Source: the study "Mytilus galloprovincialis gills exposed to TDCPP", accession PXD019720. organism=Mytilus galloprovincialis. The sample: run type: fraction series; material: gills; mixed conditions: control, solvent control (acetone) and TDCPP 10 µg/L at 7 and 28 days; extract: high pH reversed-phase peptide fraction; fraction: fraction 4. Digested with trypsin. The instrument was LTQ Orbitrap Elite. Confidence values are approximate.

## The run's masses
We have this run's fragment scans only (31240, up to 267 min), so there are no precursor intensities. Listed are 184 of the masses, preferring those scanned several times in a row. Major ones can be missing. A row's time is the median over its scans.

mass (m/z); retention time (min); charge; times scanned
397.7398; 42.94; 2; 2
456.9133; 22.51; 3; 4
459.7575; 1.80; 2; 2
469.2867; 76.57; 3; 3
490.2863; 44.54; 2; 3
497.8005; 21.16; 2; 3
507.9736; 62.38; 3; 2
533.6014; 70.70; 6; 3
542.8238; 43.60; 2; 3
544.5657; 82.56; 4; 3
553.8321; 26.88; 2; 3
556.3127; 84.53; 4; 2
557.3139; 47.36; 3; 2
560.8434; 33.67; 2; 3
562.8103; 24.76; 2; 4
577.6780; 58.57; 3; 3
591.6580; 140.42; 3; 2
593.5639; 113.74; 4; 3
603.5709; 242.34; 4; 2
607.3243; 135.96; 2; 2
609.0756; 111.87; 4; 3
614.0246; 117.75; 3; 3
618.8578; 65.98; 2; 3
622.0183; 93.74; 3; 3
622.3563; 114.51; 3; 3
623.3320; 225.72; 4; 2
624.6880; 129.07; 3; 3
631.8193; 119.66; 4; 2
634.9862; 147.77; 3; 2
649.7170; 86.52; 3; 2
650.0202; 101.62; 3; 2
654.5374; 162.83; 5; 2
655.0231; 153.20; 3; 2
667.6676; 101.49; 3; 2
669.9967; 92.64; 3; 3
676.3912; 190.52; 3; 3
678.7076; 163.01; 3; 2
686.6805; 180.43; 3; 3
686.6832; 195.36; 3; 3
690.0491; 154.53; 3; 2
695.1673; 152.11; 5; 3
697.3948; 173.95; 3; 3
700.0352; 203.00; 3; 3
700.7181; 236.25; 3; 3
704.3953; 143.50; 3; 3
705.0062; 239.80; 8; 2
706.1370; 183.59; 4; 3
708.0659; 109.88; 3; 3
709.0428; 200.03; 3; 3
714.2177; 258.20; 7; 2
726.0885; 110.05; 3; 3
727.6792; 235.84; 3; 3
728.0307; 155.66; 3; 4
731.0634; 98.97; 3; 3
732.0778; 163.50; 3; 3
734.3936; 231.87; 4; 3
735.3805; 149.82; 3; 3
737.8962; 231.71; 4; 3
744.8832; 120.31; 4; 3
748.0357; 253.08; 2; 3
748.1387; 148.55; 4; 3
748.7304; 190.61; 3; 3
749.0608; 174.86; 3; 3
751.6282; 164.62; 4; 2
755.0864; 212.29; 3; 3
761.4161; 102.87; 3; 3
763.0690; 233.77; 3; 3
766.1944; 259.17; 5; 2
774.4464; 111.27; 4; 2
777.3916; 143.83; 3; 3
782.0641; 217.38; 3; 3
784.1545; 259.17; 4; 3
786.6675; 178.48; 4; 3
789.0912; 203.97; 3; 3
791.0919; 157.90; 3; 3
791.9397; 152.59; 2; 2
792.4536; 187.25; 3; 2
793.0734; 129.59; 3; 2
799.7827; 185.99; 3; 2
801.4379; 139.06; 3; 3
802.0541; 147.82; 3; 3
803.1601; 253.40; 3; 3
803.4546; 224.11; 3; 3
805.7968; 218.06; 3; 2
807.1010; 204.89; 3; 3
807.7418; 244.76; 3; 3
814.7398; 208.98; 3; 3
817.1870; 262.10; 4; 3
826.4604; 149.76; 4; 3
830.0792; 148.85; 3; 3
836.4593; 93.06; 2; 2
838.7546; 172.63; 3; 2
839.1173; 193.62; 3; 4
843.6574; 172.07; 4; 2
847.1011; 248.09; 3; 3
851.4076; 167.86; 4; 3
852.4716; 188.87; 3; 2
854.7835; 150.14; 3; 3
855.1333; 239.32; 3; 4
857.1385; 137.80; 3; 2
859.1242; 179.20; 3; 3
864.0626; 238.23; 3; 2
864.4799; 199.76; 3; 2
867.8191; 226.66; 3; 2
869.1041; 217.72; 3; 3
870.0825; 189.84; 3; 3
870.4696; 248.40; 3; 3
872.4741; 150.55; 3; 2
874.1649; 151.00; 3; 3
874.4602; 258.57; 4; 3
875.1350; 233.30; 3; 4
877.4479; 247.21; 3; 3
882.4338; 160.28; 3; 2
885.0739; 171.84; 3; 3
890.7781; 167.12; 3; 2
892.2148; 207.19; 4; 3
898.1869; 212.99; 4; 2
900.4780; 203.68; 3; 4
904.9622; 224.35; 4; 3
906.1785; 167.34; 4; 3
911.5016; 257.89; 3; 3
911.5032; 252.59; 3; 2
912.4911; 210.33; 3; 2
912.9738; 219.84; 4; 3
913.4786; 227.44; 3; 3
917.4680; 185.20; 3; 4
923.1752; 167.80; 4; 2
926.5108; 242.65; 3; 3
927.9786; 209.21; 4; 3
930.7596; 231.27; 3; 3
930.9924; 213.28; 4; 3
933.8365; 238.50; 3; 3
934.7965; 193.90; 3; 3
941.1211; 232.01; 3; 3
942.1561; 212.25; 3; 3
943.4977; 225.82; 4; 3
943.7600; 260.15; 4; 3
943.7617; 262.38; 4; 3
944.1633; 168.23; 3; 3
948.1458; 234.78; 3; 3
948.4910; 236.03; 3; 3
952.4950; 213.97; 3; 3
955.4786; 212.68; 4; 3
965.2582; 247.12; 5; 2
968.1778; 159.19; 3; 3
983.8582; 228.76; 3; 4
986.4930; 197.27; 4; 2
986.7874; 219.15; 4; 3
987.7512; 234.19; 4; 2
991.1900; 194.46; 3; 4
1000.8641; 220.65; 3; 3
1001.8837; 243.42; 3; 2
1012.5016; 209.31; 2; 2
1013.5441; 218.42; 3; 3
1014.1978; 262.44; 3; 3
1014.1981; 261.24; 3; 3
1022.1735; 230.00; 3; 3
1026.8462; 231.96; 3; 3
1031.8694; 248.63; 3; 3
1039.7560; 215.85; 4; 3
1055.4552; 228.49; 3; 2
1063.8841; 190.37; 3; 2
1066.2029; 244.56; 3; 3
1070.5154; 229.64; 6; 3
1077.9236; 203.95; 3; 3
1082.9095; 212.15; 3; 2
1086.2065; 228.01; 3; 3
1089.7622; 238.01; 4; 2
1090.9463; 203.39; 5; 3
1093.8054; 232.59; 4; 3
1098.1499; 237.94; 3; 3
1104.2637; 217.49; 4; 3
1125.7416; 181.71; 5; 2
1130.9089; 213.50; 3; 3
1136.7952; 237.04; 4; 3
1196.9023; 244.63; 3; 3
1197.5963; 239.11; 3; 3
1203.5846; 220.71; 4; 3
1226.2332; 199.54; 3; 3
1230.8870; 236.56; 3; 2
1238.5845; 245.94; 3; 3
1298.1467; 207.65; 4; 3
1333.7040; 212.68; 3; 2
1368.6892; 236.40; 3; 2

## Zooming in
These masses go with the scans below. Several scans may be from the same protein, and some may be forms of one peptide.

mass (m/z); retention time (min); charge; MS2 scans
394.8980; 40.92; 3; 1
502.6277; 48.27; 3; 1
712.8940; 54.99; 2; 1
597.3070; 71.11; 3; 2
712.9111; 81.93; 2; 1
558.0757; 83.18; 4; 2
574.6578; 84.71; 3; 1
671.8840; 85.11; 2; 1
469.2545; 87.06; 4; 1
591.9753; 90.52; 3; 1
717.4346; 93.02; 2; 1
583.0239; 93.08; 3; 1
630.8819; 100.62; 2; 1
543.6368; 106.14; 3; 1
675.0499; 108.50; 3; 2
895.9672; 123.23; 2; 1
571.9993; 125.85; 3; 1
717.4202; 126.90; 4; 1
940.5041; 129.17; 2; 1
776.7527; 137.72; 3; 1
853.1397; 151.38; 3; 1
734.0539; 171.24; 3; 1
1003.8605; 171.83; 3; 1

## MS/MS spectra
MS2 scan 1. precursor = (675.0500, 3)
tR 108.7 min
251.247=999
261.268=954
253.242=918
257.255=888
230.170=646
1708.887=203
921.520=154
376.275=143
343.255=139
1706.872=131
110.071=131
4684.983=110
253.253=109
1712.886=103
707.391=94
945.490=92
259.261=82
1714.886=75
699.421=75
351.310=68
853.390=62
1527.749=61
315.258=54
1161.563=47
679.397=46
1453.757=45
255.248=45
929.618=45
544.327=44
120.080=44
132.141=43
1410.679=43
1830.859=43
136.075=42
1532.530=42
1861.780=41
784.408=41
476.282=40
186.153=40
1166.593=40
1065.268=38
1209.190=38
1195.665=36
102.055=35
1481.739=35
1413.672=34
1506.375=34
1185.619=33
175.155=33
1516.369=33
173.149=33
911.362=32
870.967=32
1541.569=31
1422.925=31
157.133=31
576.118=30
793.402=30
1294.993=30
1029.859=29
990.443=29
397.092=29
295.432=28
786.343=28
Proposed peptides:
  [+229.1629]-LLNEMDSEK[+229.1629]EK[+229.1629]	probable, 90%
Protein: Major vault protein (MGAL_10B015705, A0A8B6H5L2)
Fragment matches: y1 +K[+229.1629] (376.275), y8 (1453.757), y9(2+) +N (784.408), b1 +[+229.1629]-L (343.255), b4 +LNE (699.421), b6 +MD (945.490), b8 +SE (1161.563), a1 (315.258), Imm-E (102.055), cleaved tag (230.170)

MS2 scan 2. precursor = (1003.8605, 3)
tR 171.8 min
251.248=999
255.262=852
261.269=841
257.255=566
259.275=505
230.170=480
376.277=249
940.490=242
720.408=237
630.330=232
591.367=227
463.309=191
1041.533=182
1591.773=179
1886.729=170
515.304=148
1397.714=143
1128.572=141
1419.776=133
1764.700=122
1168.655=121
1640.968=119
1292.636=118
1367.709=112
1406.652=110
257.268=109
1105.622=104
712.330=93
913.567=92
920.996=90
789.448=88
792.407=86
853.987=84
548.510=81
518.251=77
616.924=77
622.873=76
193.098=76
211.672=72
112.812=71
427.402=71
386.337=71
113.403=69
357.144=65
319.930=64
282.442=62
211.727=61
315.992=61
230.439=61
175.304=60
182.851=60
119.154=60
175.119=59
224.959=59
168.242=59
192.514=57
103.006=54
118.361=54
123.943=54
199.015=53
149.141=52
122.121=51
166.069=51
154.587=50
Proposed peptides:
  [+229.1629]-GIDDK[+229.1629]FIGDLADYSTGYEQSK[+229.1629]	secure, 99%
Protein: Reverse transcriptase domain-containing protein (MGAL_10B089913, A0A8B6BZ12)
Fragment matches: y1 +K[+229.1629] (376.277), y2 +S (463.309), y3 +Q (591.367), y4 +E (720.408), y6 +GY (940.490), y7 +T (1041.533), y8 +S (1128.572), y10 +DY (1406.652), b3 +[+229.1629]-GID (515.304), b4 +D (630.330), b9 (1419.776), cleaved tag (230.170)

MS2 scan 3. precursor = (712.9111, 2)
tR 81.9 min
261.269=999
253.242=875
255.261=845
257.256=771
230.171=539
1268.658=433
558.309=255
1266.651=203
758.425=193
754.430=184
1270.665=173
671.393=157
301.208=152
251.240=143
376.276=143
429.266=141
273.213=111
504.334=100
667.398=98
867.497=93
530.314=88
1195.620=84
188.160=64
Proposed peptides:
  [+229.1629]-AQELSYQK[+229.1629]	secure, 99%
Protein: Major vault protein (MGAL_10B015705, A0A8B6H5L2)
Fragment matches: y1 +K[+229.1629] (376.276), y2 +Q (504.334), y3 +Y (667.398), y4 +S (754.430), b1 +[+229.1629]-A (301.208), b2 +Q (429.266), b3 +E (558.309), b4 +L (671.393), b5 +S (758.425), a1 (273.213), a3 (530.314), cleaved tag (230.171)

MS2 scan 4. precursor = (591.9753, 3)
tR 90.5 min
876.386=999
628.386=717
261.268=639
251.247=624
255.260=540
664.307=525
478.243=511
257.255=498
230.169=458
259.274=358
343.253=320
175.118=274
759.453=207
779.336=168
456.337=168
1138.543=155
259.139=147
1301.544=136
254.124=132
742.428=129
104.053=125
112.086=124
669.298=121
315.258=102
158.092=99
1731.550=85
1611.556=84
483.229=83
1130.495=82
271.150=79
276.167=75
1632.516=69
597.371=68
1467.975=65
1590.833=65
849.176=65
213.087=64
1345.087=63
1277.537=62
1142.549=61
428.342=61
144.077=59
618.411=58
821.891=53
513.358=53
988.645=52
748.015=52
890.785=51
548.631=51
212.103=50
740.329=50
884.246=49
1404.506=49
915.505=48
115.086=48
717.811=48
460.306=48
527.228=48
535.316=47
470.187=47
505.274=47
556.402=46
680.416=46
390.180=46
Proposed peptides:
  [+229.1629]-LLGDNRPDADAMTR	secure, 99%
Protein: Uncharacterized protein (MGAL_10B086790, A0A8B6C5U0)
Fragment matches: y1 +R (175.118), y2 +T (276.167), y4 +AM (478.243), y6 +AD (664.307), y7 +D (779.336), y8 +P (876.386), b1 +[+229.1629]-L (343.253), b2 +L (456.337), b3 +G (513.358), b4 +D (628.386), b5 +N (742.428), y1-NH3 (158.092), y2-NH3 (259.139), y3-NH3 (390.180), y12-NH3 (1301.544), a1 (315.258), a2 (428.342), internal PD (213.087), internal NR (271.150), internal PDADA (470.187), internal DNRP (483.229), Imm-M (104.053), Imm-R-NH3 (112.086), cleaved tag (230.169)

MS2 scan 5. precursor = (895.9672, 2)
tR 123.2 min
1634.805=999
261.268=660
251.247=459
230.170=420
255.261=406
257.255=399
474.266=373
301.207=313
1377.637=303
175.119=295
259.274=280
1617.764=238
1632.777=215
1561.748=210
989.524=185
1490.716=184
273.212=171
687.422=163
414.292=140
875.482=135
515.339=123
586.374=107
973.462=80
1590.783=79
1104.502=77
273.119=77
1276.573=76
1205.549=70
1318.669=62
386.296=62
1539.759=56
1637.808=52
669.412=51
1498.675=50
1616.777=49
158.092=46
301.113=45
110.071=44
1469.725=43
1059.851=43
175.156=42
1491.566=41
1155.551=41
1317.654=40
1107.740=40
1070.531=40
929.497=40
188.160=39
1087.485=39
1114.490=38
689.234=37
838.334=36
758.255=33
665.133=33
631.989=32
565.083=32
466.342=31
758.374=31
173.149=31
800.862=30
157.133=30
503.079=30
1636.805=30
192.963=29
Proposed peptides:
  [+229.1629]-ALTATMGNVNDAIDR	secure, 99%
Protein: Ubiquilin-4 (MGAL_10B000573, A0A8B6EZ75)
Fragment matches: y1 +R (175.119), y4 +AID (474.266), y9 (973.462), y10 +M (1104.502), y11 +T (1205.549), y12 +A (1276.573), y13 +T (1377.637), y14 +L (1490.716), b1 +[+229.1629]-A (301.207), b2 +L (414.292), b3 +T (515.339), b4 +A (586.374), b5 +T (687.422), b7 +MG (875.482), b8 +N (989.524), b11 +VND (1317.654), y1-NH3 (158.092), y2-NH3 (273.119), y10-NH3 (1087.485), b5-H2O (669.412), a1 (273.212), a2 (386.296), internal NDA (301.113), cleaved tag (230.170)

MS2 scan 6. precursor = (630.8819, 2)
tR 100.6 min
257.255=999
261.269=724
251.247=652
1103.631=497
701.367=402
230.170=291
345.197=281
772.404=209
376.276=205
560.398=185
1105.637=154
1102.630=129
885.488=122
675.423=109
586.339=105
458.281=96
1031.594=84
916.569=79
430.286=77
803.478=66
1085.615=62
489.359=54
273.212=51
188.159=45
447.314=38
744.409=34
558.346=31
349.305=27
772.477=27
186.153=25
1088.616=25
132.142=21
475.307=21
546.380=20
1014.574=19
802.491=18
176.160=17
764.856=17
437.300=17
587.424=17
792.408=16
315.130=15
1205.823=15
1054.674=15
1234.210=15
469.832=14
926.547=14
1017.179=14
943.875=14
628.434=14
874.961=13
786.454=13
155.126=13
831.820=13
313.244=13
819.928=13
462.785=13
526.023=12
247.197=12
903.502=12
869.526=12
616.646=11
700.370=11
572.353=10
Proposed peptides:
  [+229.1629]-DIQDAIK[+229.1629]	secure, 99%
Protein: Uncharacterized protein (MGAL_10B004155, A0A8B6H9Y8)
Fragment matches: y1 +K[+229.1629] (376.276), y2 +I (489.359), y3 +A (560.398), y4 +D (675.423), y5 +Q (803.478), y6 +I (916.569), b1 +[+229.1629]-D (345.197), b2 +I (458.281), b3 +Q (586.339), b4 +D (701.367), b5 +A (772.404), b6 +I (885.488), y5-NH3 (786.454), a2 (430.286), a3 (558.346), a5 (744.409), internal QDA (315.130), cleaved tag (230.170)

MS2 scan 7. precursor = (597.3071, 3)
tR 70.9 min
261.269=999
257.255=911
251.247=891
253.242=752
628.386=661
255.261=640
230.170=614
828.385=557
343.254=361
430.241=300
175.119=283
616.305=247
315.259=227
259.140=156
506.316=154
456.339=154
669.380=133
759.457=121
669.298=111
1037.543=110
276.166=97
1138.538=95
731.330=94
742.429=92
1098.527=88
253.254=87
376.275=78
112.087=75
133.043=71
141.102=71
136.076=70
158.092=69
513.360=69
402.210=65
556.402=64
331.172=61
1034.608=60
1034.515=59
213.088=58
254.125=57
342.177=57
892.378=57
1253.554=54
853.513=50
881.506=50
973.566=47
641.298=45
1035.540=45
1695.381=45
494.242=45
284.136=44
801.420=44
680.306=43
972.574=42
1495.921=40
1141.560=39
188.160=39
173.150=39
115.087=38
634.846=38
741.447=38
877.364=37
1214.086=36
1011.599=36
Compared with scan 4, this peptide measures about 16.00 Da heavier. Recurring here: that scan's b1, b2, b3, b4, b5, y1 and y2. Moved by the same mass: scan 4's y4 to 494.242, y6 to 680.306, y8 to 892.378.
Proposed peptides:
  [+229.1629]-LLGDNRPDADAM[+15.9949]TR	secure, 99%
Protein: Uncharacterized protein (MGAL_10B086790, A0A8B6C5U0)
Fragment matches: y1 +R (175.119), y2 +T (276.166), y4 +AM[+15.9949] (494.242), y6 +AD (680.306), y8 +PD (892.378), b1 +[+229.1629]-L (343.254), b2 +L (456.339), b3 +G (513.360), b4 +D (628.386), b5 +N (742.429), y1-NH3 (158.092), y2-NH3 (259.140), y4-CH4SO (430.241), y6-CH4SO (616.305), y7-CH4SO (731.330), y8-CH4SO (828.385), y10-CH4SO (1098.527), b6-NH3 (881.506), a1 (315.259), Imm-R-NH3 (112.087), cleaved tag (230.170)

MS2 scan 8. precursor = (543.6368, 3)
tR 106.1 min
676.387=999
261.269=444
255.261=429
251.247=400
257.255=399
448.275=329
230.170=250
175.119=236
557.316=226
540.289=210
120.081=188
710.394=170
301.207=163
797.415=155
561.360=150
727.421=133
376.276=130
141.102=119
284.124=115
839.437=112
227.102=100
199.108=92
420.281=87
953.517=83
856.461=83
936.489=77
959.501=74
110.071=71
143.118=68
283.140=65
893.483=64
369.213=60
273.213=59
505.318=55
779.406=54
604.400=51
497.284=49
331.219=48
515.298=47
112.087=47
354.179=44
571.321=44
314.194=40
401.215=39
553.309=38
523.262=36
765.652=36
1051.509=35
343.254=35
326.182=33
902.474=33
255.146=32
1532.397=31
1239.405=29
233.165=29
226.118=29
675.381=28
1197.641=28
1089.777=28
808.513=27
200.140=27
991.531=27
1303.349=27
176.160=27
Proposed peptides:
  [+229.1629]-AFIDPEGLPERR	secure, 99%
Protein: Glutamate carboxypeptidase 2 (MGAL_10B071643, A0A8B6F005)
Fragment matches: y1 +R (175.119), y2 +R (331.219), y4 +PE (557.316), y6 +GL (727.421), y7 +E (856.461), y8 +P (953.517), b1 +[+229.1629]-A (301.207), b2 +F (448.275), b3 +I (561.360), b4 +D (676.387), b6 +PE (902.474), b7 +G (959.501), y2-NH3 (314.194), y4-NH3 (540.289), y6-NH3 (710.394), y7-NH3 (839.437), y8-NH3 (936.489), y9-NH3 (1051.509), a1 (273.213), a2 (420.281), internal PE-CO (199.108), internal PE (227.102), internal PEG (284.124), Imm-R-NH3 (112.087), Imm-F (120.081), cleaved tag (230.170)

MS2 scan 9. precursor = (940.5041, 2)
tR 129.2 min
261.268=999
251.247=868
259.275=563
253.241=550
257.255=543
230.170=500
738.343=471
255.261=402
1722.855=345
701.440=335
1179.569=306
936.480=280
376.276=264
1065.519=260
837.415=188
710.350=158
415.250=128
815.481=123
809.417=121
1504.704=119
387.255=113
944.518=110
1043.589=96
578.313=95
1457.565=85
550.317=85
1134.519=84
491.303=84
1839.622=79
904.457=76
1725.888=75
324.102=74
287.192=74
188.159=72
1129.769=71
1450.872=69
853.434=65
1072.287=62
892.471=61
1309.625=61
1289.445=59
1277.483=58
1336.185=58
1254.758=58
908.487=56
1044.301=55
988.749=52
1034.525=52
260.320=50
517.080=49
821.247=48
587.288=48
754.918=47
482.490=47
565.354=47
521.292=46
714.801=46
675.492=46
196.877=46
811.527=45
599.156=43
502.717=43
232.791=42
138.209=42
Proposed peptides:
  [+229.1629]-GQYC[+57.0215]VVENPLDK[+229.1629]	secure, 99%
Protein: Major vault protein (MGAL_10B015705, A0A8B6H5L2)
Fragment matches: y1 +K[+229.1629] (376.276), y2 +D (491.303), y4 +PL (701.440), y5 +N (815.481), y6 +E (944.518), y7 +V (1043.589), b1 +[+229.1629]-G (287.192), b2 +Q (415.250), b3 +Y (578.313), b4 +C[+57.0215] (738.343), b5 +V (837.415), b6 +V (936.480), b7 +E (1065.519), b8 +N (1179.569), a2 (387.255), a3 (550.317), a4 (710.350), a5 (809.417), a6 (908.487), cleaved tag (230.170)

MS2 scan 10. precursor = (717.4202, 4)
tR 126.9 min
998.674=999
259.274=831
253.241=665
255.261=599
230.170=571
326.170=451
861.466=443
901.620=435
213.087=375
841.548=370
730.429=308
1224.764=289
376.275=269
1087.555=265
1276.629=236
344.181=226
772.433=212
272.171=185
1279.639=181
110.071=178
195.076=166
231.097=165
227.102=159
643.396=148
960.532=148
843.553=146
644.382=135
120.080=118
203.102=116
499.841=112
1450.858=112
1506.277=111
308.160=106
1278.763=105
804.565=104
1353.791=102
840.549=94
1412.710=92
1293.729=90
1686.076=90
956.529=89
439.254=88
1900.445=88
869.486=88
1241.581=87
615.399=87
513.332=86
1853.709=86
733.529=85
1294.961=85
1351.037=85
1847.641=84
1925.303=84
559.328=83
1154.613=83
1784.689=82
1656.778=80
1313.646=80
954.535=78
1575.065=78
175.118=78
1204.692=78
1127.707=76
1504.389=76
Proposed peptides:
  ETLLVMSGLK[+229.1629]DPEPEPPAK[+229.1629]K[+229.1629]	secure, 99%
Protein: Uncharacterized protein (MGAL_10B086790, A0A8B6C5U0)
Fragment matches: y1 +K[+229.1629] (376.275), y2 +K[+229.1629] (733.529), y3 +A (804.565), y4 +P (901.620), y5 +P (998.674), y5(2+) (499.841), y6 +E (1127.707), y7 +P (1224.764), y8 +E (1353.791), y9 +P (1450.858), b2 +ET (231.097), b3 +L (344.181), b2-H2O (213.087), b3-H2O (326.170), b4-H2O (439.254), b14-H2O(2+) (861.466), a2 (203.102), internal SGLK[+229.1629] (615.399), internal GLK[+229.1629]D (643.396), cleaved tag (230.170)

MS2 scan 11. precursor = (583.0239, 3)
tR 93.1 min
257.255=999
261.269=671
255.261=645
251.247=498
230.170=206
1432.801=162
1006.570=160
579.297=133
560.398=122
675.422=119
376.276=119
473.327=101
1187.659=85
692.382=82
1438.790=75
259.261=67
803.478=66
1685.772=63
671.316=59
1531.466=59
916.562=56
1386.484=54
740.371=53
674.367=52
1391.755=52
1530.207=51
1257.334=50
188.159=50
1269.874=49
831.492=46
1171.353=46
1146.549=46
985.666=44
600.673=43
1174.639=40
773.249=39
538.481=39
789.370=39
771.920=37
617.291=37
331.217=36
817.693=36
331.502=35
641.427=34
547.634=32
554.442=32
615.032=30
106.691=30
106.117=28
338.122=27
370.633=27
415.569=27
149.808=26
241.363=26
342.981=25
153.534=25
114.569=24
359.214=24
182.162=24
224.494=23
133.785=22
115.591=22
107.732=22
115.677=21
Against scan 6, this peptide measures about 486.30 Da heavier. Shared peaks include scan 6's y1, y3, y4, y5 and y6. Moved by the same mass: scan 6's b1 to 831.492 (b3 here), b4 to 1187.659 (b6 here).
Proposed peptides:
  [+229.1629]-EK[+229.1629]DIQDAIK[+229.1629]	probable, 90%
Protein: Uncharacterized protein (MGAL_10B004155, A0A8B6H9Y8)
Fragment matches: y1 +K[+229.1629] (376.276), y3 +AI (560.398), y4 +D (675.422), y5 +Q (803.478), y6 +I (916.562), b1 +[+229.1629]-E (359.214), b3 +K[+229.1629]D (831.492), b6 +IQD (1187.659), a1 (331.217), cleaved tag (230.170)

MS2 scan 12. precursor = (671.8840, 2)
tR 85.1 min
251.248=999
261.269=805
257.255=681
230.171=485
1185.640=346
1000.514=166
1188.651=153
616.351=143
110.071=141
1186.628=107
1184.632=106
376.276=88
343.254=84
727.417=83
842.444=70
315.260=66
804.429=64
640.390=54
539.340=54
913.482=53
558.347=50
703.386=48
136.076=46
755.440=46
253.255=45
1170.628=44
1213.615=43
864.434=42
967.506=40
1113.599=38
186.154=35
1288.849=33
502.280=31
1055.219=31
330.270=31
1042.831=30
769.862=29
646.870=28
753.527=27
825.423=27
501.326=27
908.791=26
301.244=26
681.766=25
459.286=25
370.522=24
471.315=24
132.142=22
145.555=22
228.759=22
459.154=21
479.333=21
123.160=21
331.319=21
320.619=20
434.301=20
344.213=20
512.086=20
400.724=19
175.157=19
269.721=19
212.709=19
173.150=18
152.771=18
Proposed peptides:
  [+229.1629]-LSADSTYK[+229.1629]	secure, 99%
Protein: Uncharacterized protein (MGAL_10B022346, A0A8B6ETT5)
Fragment matches: y1 +K[+229.1629] (376.276), y2 +Y (539.340), y3 +T (640.390), y4 +S (727.417), y5 +D (842.444), y6 +A (913.482), y7 +S (1000.514), b1 +[+229.1629]-L (343.254), b3 +SA (501.326), b4 +D (616.351), b5 +S (703.386), b6 +T (804.429), b7 +Y (967.506), y5-NH3 (825.423), a1 (315.260), Imm-Y (136.076), cleaved tag (230.171)

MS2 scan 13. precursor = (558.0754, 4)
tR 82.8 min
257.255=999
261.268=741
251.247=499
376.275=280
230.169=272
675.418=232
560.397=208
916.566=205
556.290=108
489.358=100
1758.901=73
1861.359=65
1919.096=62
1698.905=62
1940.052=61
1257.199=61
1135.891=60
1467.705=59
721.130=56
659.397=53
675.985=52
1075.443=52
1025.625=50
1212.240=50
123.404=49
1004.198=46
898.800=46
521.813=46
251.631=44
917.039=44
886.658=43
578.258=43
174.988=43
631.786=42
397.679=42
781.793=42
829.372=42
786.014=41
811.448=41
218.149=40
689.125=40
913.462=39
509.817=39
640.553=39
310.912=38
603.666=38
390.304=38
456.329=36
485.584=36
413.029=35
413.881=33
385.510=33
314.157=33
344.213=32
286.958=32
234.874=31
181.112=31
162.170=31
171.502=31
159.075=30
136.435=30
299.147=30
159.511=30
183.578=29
Compared with scan 11, this peptide measures about 482.22 Da heavier. Recurring here: scan 11's y1, y3, y4 and y6.
Proposed peptides:
  [+229.1629]-GGPDREK[+229.1629]DIQDAIK[+229.1629]	secure, 99%
Protein: Uncharacterized protein (MGAL_10B004155, A0A8B6H9Y8)
Fragment matches: y1 +K[+229.1629] (376.275), y2 +I (489.358), y3 +A (560.397), y4 +D (675.418), y6 +IQ (916.566), b2 +[+229.1629]-GG (344.213), b4 +PD (556.290), cleaved tag (230.169)

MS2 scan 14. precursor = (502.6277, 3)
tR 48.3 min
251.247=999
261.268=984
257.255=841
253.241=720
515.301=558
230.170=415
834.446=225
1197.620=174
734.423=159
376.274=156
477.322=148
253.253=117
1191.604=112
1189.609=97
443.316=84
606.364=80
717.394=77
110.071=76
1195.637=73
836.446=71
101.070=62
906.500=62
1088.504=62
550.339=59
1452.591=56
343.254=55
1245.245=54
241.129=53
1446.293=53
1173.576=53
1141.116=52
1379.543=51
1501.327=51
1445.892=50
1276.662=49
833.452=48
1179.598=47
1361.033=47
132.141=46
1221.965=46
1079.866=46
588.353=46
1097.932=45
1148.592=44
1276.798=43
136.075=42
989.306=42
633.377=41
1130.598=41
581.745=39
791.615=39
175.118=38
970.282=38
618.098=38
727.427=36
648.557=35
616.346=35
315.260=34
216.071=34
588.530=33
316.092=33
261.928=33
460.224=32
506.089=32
Proposed peptides:
  [+229.1629]-LGDTRQETK[+229.1629]	secure, 98%
Protein: Uncharacterized protein (MGAL_10B086790, A0A8B6C5U0)
Fragment matches: y1 +K[+229.1629] (376.274), y2 +T (477.322), y3 +E (606.364), y4 +Q (734.423), b1 +[+229.1629]-L (343.254), b3 +GD (515.301), b4 +T (616.346), b8 (1130.598), y3-H2O (588.353), y4-NH3 (717.394), a1 (315.260), Imm-Q (101.070), cleaved tag (230.170)

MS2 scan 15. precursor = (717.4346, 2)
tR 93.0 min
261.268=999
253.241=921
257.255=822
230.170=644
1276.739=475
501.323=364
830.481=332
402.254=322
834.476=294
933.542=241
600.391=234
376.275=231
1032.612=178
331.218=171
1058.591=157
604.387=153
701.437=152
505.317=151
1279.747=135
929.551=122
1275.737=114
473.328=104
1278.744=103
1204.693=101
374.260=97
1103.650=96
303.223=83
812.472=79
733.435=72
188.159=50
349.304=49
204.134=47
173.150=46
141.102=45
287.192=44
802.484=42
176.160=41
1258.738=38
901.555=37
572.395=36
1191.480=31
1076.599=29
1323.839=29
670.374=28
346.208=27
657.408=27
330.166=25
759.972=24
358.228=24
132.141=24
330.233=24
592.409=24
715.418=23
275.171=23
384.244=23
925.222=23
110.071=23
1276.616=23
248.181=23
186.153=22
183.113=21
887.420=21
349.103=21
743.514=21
Proposed peptides:
  [+229.1629]-TAVVTEVEK[+229.1629]	secure, 99%
Protein: Endoplasmic reticulum resident protein 29 (MGAL_10B002933, A0A8B6FHR2)
Fragment matches: y1 +K[+229.1629] (376.275), y2 +E (505.317), y3 +V (604.387), y4 +E (733.435), y5 +T (834.476), y6 +V (933.542), y7 +V (1032.612), y8 +A (1103.650), b1 +[+229.1629]-T (331.218), b2 +A (402.254), b3 +V (501.323), b4 +V (600.391), b5 +T (701.437), b6 +E (830.481), b7 +V (929.551), b8 +E (1058.591), y4-H2O (715.418), b2-H2O (384.244), b6-H2O (812.472), a1 (303.223), a2 (374.260), a3 (473.328), a4 (572.395), a6 (802.484), a7 (901.555), internal VTE (330.166), cleaved tag (230.170)

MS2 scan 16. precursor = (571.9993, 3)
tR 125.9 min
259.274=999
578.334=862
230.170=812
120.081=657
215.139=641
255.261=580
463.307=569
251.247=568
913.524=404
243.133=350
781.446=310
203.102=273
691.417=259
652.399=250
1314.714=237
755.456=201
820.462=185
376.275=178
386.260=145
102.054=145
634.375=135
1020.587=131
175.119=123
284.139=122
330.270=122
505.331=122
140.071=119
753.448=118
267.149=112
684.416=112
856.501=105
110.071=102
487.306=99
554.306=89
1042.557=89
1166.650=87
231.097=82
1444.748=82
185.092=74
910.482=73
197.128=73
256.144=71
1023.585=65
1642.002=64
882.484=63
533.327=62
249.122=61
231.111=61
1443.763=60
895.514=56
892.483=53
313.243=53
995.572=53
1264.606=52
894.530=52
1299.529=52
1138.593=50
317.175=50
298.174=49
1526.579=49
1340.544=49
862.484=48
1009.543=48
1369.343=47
Proposed peptides:
  IEFFK[+229.1629]EIDSK[+229.1629]	secure, 99%
Protein: Cytosolic prostaglandin-E synthase (MGAL_10B034793, A0A8B6CE94)
Fragment matches: y1 +K[+229.1629] (376.275), y2 +S (463.307), y3 +D (578.334), y4 +I (691.417), y5 +E (820.462), b2 +IE (243.133), b5 +FFK[+229.1629] (894.530), a2 (215.139), internal FK[+229.1629]E (634.375), internal FFK[+229.1629] (652.399), internal EFFK[+229.1629] (781.446), Imm-E (102.054), Imm-F (120.081), cleaved tag (230.170)

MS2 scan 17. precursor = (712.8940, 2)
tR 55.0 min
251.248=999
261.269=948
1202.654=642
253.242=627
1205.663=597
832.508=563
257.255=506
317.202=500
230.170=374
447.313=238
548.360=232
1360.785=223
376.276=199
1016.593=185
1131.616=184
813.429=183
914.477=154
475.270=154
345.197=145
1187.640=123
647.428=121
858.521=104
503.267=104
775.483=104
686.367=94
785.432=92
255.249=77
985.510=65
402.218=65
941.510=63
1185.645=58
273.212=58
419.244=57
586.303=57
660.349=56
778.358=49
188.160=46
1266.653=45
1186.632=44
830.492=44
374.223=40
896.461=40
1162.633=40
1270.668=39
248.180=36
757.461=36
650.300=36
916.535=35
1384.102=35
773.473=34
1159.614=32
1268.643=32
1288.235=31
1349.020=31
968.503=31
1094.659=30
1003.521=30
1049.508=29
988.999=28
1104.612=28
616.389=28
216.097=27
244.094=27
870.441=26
Proposed peptides:
  [+229.1629]-DGTM[+15.9949]QVTAK[+229.1629]	secure, 99%
Protein: Uncharacterized protein (MGAL_10B086790, A0A8B6C5U0)
Fragment matches: y1 +K[+229.1629] (376.276), y2 +A (447.313), y3 +T (548.360), y4 +V (647.428), y5 +Q (775.483), b1 +[+229.1629]-D (345.197), b2 +G (402.218), b3 +T (503.267), b4 +M[+15.9949] (650.300), b5 +Q (778.358), b8 +VTA (1049.508), y6-CH4SO (858.521), y8-CH4SO (1016.593), b4-CH4SO (586.303), b6-CH4SO (813.429), b7-CH4SO (914.477), b8-CH4SO (985.510), a1 (317.202), a2 (374.223), a3 (475.270), cleaved tag (230.170)

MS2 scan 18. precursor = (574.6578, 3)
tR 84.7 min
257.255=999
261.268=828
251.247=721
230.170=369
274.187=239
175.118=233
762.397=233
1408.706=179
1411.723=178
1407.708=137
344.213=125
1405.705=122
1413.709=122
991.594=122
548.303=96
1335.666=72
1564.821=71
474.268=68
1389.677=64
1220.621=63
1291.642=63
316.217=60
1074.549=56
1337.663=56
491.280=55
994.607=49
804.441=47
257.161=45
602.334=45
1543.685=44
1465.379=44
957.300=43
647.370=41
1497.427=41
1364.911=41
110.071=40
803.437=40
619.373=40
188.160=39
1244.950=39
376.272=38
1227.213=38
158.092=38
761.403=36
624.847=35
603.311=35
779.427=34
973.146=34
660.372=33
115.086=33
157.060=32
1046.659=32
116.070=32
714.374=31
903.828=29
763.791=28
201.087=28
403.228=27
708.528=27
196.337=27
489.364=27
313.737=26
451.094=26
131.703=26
Proposed peptides:
  [+229.1629]-NFGVDK[+229.1629]EAEVR	secure, 99%
Protein: Uncharacterized protein (MGAL_10B004155, A0A8B6H9Y8)
Fragment matches: y1 +R (175.118), y2 +V (274.187), y3 +E (403.228), y4 +A (474.268), y5 +E (603.311), b1 +[+229.1629]-N (344.213), b2 +F (491.280), b3 +G (548.303), b4 +V (647.370), b5 +D (762.397), b7(2+) +K[+229.1629]E (624.847), b8(2+) +A (660.372), y1-NH3 (158.092), y2-NH3 (257.161), a1 (316.217), a4 (619.373), internal DK[+229.1629]E (602.334), cleaved tag (230.170)

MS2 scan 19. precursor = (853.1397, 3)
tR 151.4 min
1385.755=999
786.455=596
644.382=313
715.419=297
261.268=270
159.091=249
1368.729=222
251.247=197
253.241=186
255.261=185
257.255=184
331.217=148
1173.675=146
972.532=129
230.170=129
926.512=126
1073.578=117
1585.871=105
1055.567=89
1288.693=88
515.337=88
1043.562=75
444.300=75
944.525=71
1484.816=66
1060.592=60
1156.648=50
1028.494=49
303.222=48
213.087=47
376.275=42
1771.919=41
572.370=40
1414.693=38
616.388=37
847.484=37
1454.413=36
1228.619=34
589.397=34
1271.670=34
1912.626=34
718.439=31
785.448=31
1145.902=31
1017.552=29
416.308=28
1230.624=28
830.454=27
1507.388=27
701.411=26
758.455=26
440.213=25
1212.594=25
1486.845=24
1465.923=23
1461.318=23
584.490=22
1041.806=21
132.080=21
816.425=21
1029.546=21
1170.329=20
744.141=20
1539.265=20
Proposed peptides:
  [+229.1629]-TIAEAAWTVPDINVEEGRK[+229.1629]	secure, 99%
Protein: Uncharacterized protein (MGAL_10B086790, A0A8B6C5U0)
Fragment matches: y1 +K[+229.1629] (376.275), y3 +GR (589.397), y4 +E (718.439), y5 +E (847.484), y7 +NV (1060.592), y8 +I (1173.675), y9 +D (1288.693), y10 +P (1385.755), y11 +V (1484.816), y12 +T (1585.871), b1 +[+229.1629]-T (331.217), b2 +I (444.300), b3 +A (515.337), b4 +E (644.382), b5 +A (715.419), b6 +A (786.455), b7 +W (972.532), b8 +T (1073.578), y3-NH3 (572.370), y4-NH3 (701.411), y5-NH3 (830.454), y7-NH3 (1043.562), y8-NH3 (1156.648), y9-NH3 (1271.670), y10-NH3 (1368.729), b8-H2O (1055.567), a1 (303.222), a2 (416.308), a4 (616.388), a6 (758.455), internal PD (213.087), internal PDIN (440.213), Imm-W (159.091), cleaved tag (230.170)

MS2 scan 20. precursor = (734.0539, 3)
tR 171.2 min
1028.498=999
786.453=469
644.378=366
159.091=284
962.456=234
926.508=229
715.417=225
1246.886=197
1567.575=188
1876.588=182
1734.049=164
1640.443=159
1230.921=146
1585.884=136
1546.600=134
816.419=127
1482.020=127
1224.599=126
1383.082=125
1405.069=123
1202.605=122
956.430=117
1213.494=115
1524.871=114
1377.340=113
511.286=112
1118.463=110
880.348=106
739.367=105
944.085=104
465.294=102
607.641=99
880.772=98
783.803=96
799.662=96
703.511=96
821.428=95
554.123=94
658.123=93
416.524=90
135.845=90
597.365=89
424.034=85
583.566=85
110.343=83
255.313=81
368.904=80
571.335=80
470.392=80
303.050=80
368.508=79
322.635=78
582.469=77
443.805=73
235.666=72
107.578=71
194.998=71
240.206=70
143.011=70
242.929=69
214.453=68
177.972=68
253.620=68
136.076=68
Compared with scan 19, this peptide measures about 357.26 Da lighter. Shared peaks include that scan's b4, b5 and b6. Moved by the same mass: scan 19's y8 to 816.419 (y7 here), y10 to 1028.498 (y9 here).
Proposed peptides:
  [+229.1629]-TIAEAAWTVPDINVEEGR	probable, 90%
Protein: Uncharacterized protein (MGAL_10B086790, A0A8B6C5U0)
Fragment matches: y7 (816.419), y9 +PD (1028.498), b4 (644.378), b5 +A (715.417), b6 +A (786.453), Imm-W (159.091)

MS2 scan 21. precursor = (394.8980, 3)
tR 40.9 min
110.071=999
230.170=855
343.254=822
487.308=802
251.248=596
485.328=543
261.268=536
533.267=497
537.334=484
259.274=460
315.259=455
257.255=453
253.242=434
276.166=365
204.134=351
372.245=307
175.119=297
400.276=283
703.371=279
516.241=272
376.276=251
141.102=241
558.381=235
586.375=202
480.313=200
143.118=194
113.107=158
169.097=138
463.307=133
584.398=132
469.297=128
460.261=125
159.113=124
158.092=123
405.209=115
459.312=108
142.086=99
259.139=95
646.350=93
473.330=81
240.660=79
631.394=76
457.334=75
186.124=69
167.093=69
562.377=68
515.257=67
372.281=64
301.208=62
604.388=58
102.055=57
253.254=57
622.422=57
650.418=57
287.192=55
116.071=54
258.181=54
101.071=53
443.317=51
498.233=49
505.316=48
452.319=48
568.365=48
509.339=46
Proposed peptides:
  [+229.1629]-IHGIQETR	secure, 99%
Protein: Uncharacterized protein (MGAL_10B079734, A0A8B6HQR8)
Fragment matches: y1 +R (175.119), y2 +T (276.166), y3 +E (405.209), y4 +Q (533.267), y5 +I (646.350), y6 +G (703.371), b1 +[+229.1629]-I (343.254), b2 +H (480.313), b2(2+) (240.660), b3 +G (537.334), b4 +I (650.418), y1-NH3 (158.092), y2-NH3 (259.139), y4-H2O (515.257), y4-NH3 (516.241), a1 (315.259), a2 (452.319), a3 (509.339), a4 (622.422), Imm-Q (101.071), Imm-E (102.055), Imm-H (110.071), cleaved tag (230.170)

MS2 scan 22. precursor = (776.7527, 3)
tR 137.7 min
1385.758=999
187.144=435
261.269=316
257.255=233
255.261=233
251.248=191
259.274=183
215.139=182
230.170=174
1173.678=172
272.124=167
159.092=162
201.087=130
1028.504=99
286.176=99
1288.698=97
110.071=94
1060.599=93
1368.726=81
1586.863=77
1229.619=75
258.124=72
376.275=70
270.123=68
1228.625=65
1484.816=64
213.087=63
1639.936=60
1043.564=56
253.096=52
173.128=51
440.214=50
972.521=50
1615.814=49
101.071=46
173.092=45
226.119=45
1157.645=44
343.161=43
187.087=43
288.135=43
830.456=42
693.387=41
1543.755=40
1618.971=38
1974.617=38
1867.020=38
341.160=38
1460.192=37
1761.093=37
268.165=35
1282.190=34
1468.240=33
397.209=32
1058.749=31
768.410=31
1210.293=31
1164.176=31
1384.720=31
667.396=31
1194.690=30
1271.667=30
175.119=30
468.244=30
Relative to scan 19, this peptide measures about 229.16 Da lighter. Recurring here: that scan's y1, y7, y8, y9, y10 and y11. Shifted by that mass: that scan's b2 to 215.139, b3 to 286.176.
Proposed peptides:
  TIAEAAWTVPDINVEEGRK[+229.1629]	probable, 90%
Protein: Uncharacterized protein (MGAL_10B086790, A0A8B6C5U0)
Fragment matches: y1 +K[+229.1629] (376.275), y7 (1060.599), y8 +I (1173.678), y9 +D (1288.698), y10 +P (1385.758), y10(2+) (693.387), y11 +V (1484.816), b2 +TI (215.139), b3 +A (286.176), y5-NH3 (830.456), y7-NH3 (1043.564), y9-NH3 (1271.667), y10-NH3 (1368.726), b3-H2O (268.165), b4-H2O (397.209), b5-H2O (468.244), a2 (187.144), internal AE-CO (173.092), internal AE (201.087), internal PD (213.087), internal AW (258.124), internal WT-H2O (270.123), internal AEA (272.124), internal WT (288.135), internal DIN (343.161), internal PDIN (440.214), Imm-W (159.092), cleaved tag (230.170)

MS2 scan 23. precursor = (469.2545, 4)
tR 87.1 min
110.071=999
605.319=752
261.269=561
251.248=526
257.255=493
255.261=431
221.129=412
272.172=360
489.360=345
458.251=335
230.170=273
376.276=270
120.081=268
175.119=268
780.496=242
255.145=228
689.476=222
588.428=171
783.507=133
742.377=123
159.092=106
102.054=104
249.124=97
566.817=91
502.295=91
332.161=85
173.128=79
Proposed peptides:
  [+229.1629]-K[+229.1629]DATEEHFWPR	secure, 98%
Protein: Cytosolic prostaglandin-E synthase (MGAL_10B034793, A0A8B6CE94)
Fragment matches: y1 +R (175.119), y2 +P (272.172), y3 +W (458.251), y4 +F (605.319), y5 +H (742.377), b5(2+) (502.295), b6(2+) +E (566.817), y2-NH3 (255.145), Imm-E (102.054), Imm-H (110.071), Imm-F (120.081), Imm-W (159.092), cleaved tag (230.170)

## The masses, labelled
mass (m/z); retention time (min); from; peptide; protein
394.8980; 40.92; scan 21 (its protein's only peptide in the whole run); [+229.1629]-IHGIQETR; Uncharacterized protein (A0A8B6HQR8) (rests on one peptide)
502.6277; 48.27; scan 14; [+229.1629]-LGDTRQETK[+229.1629]; Uncharacterized protein (A0A8B6C5U0)
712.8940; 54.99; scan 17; [+229.1629]-DGTM[+15.9949]QVTAK[+229.1629]; Uncharacterized protein (A0A8B6C5U0)
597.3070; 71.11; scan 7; [+229.1629]-LLGDNRPDADAM[+15.9949]TR; Uncharacterized protein (A0A8B6C5U0)
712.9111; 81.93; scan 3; [+229.1629]-AQELSYQK[+229.1629]; Major vault protein (A0A8B6H5L2)
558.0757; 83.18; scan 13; [+229.1629]-GGPDREK[+229.1629]DIQDAIK[+229.1629]; Uncharacterized protein (A0A8B6H9Y8)
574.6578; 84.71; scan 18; [+229.1629]-NFGVDK[+229.1629]EAEVR; Uncharacterized protein (A0A8B6H9Y8)
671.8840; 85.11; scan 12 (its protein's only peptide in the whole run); [+229.1629]-LSADSTYK[+229.1629]; Uncharacterized protein (A0A8B6ETT5) (rests on one peptide)
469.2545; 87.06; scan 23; [+229.1629]-K[+229.1629]DATEEHFWPR; Cytosolic prostaglandin-E synthase (A0A8B6CE94)
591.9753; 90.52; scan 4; [+229.1629]-LLGDNRPDADAMTR; Uncharacterized protein (A0A8B6C5U0)
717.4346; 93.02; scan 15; [+229.1629]-TAVVTEVEK[+229.1629]; Endoplasmic reticulum resident protein 29 (A0A8B6FHR2)
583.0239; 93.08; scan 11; [+229.1629]-EK[+229.1629]DIQDAIK[+229.1629]; Uncharacterized protein (A0A8B6H9Y8)
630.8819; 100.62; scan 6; [+229.1629]-DIQDAIK[+229.1629]; Uncharacterized protein (A0A8B6H9Y8)
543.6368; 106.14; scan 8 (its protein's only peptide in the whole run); [+229.1629]-AFIDPEGLPERR; Glutamate carboxypeptidase 2 (A0A8B6F005) (rests on one peptide)
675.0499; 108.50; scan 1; [+229.1629]-LLNEMDSEK[+229.1629]EK[+229.1629]; Major vault protein (A0A8B6H5L2)
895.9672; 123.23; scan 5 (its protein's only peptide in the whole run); [+229.1629]-ALTATMGNVNDAIDR; Ubiquilin-4 (A0A8B6EZ75) (rests on one peptide)
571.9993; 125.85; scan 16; IEFFK[+229.1629]EIDSK[+229.1629]; Cytosolic prostaglandin-E synthase (A0A8B6CE94)
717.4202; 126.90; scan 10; ETLLVMSGLK[+229.1629]DPEPEPPAK[+229.1629]K[+229.1629]; Uncharacterized protein (A0A8B6C5U0)
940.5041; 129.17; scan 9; [+229.1629]-GQYC[+57.0215]VVENPLDK[+229.1629]; Major vault protein (A0A8B6H5L2)
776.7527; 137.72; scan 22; TIAEAAWTVPDINVEEGRK[+229.1629]; Uncharacterized protein (A0A8B6C5U0)
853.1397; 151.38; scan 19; [+229.1629]-TIAEAAWTVPDINVEEGRK[+229.1629]; Uncharacterized protein (A0A8B6C5U0)
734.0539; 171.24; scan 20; [+229.1629]-TIAEAAWTVPDINVEEGR; Uncharacterized protein (A0A8B6C5U0)
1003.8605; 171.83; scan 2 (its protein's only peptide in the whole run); [+229.1629]-GIDDK[+229.1629]FIGDLADYSTGYEQSK[+229.1629]; Reverse transcriptase domain-containing protein (A0A8B6BZ12) (rests on one peptide)

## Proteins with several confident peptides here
- Scans 1, 3 and 9: 3 peptides of Major vault protein (MGAL_10B015705, A0A8B6H5L2). These scans cover residues 114-125, 522-532 and 596-603 of its 684 residues.
- Scans 4, 7, 10, 14, 17, 19, 20 and 22: 6 peptides of Uncharacterized protein (MGAL_10B086790, A0A8B6C5U0). These scans cover residues 11-19, 31-50, 69-82, 126-134 and 153-171 of its 209 residues.
- Scans 6, 11, 13 and 18: 4 peptides of Uncharacterized protein (MGAL_10B004155, A0A8B6H9Y8). These scans cover residues 25-38 and 131-141 of its 230 residues.
- Scans 16 and 23: 2 peptides of Cytosolic prostaglandin-E synthase (MGAL_10B034793, A0A8B6CE94). These scans cover residues 74-83 and 101-111 of its 192 residues.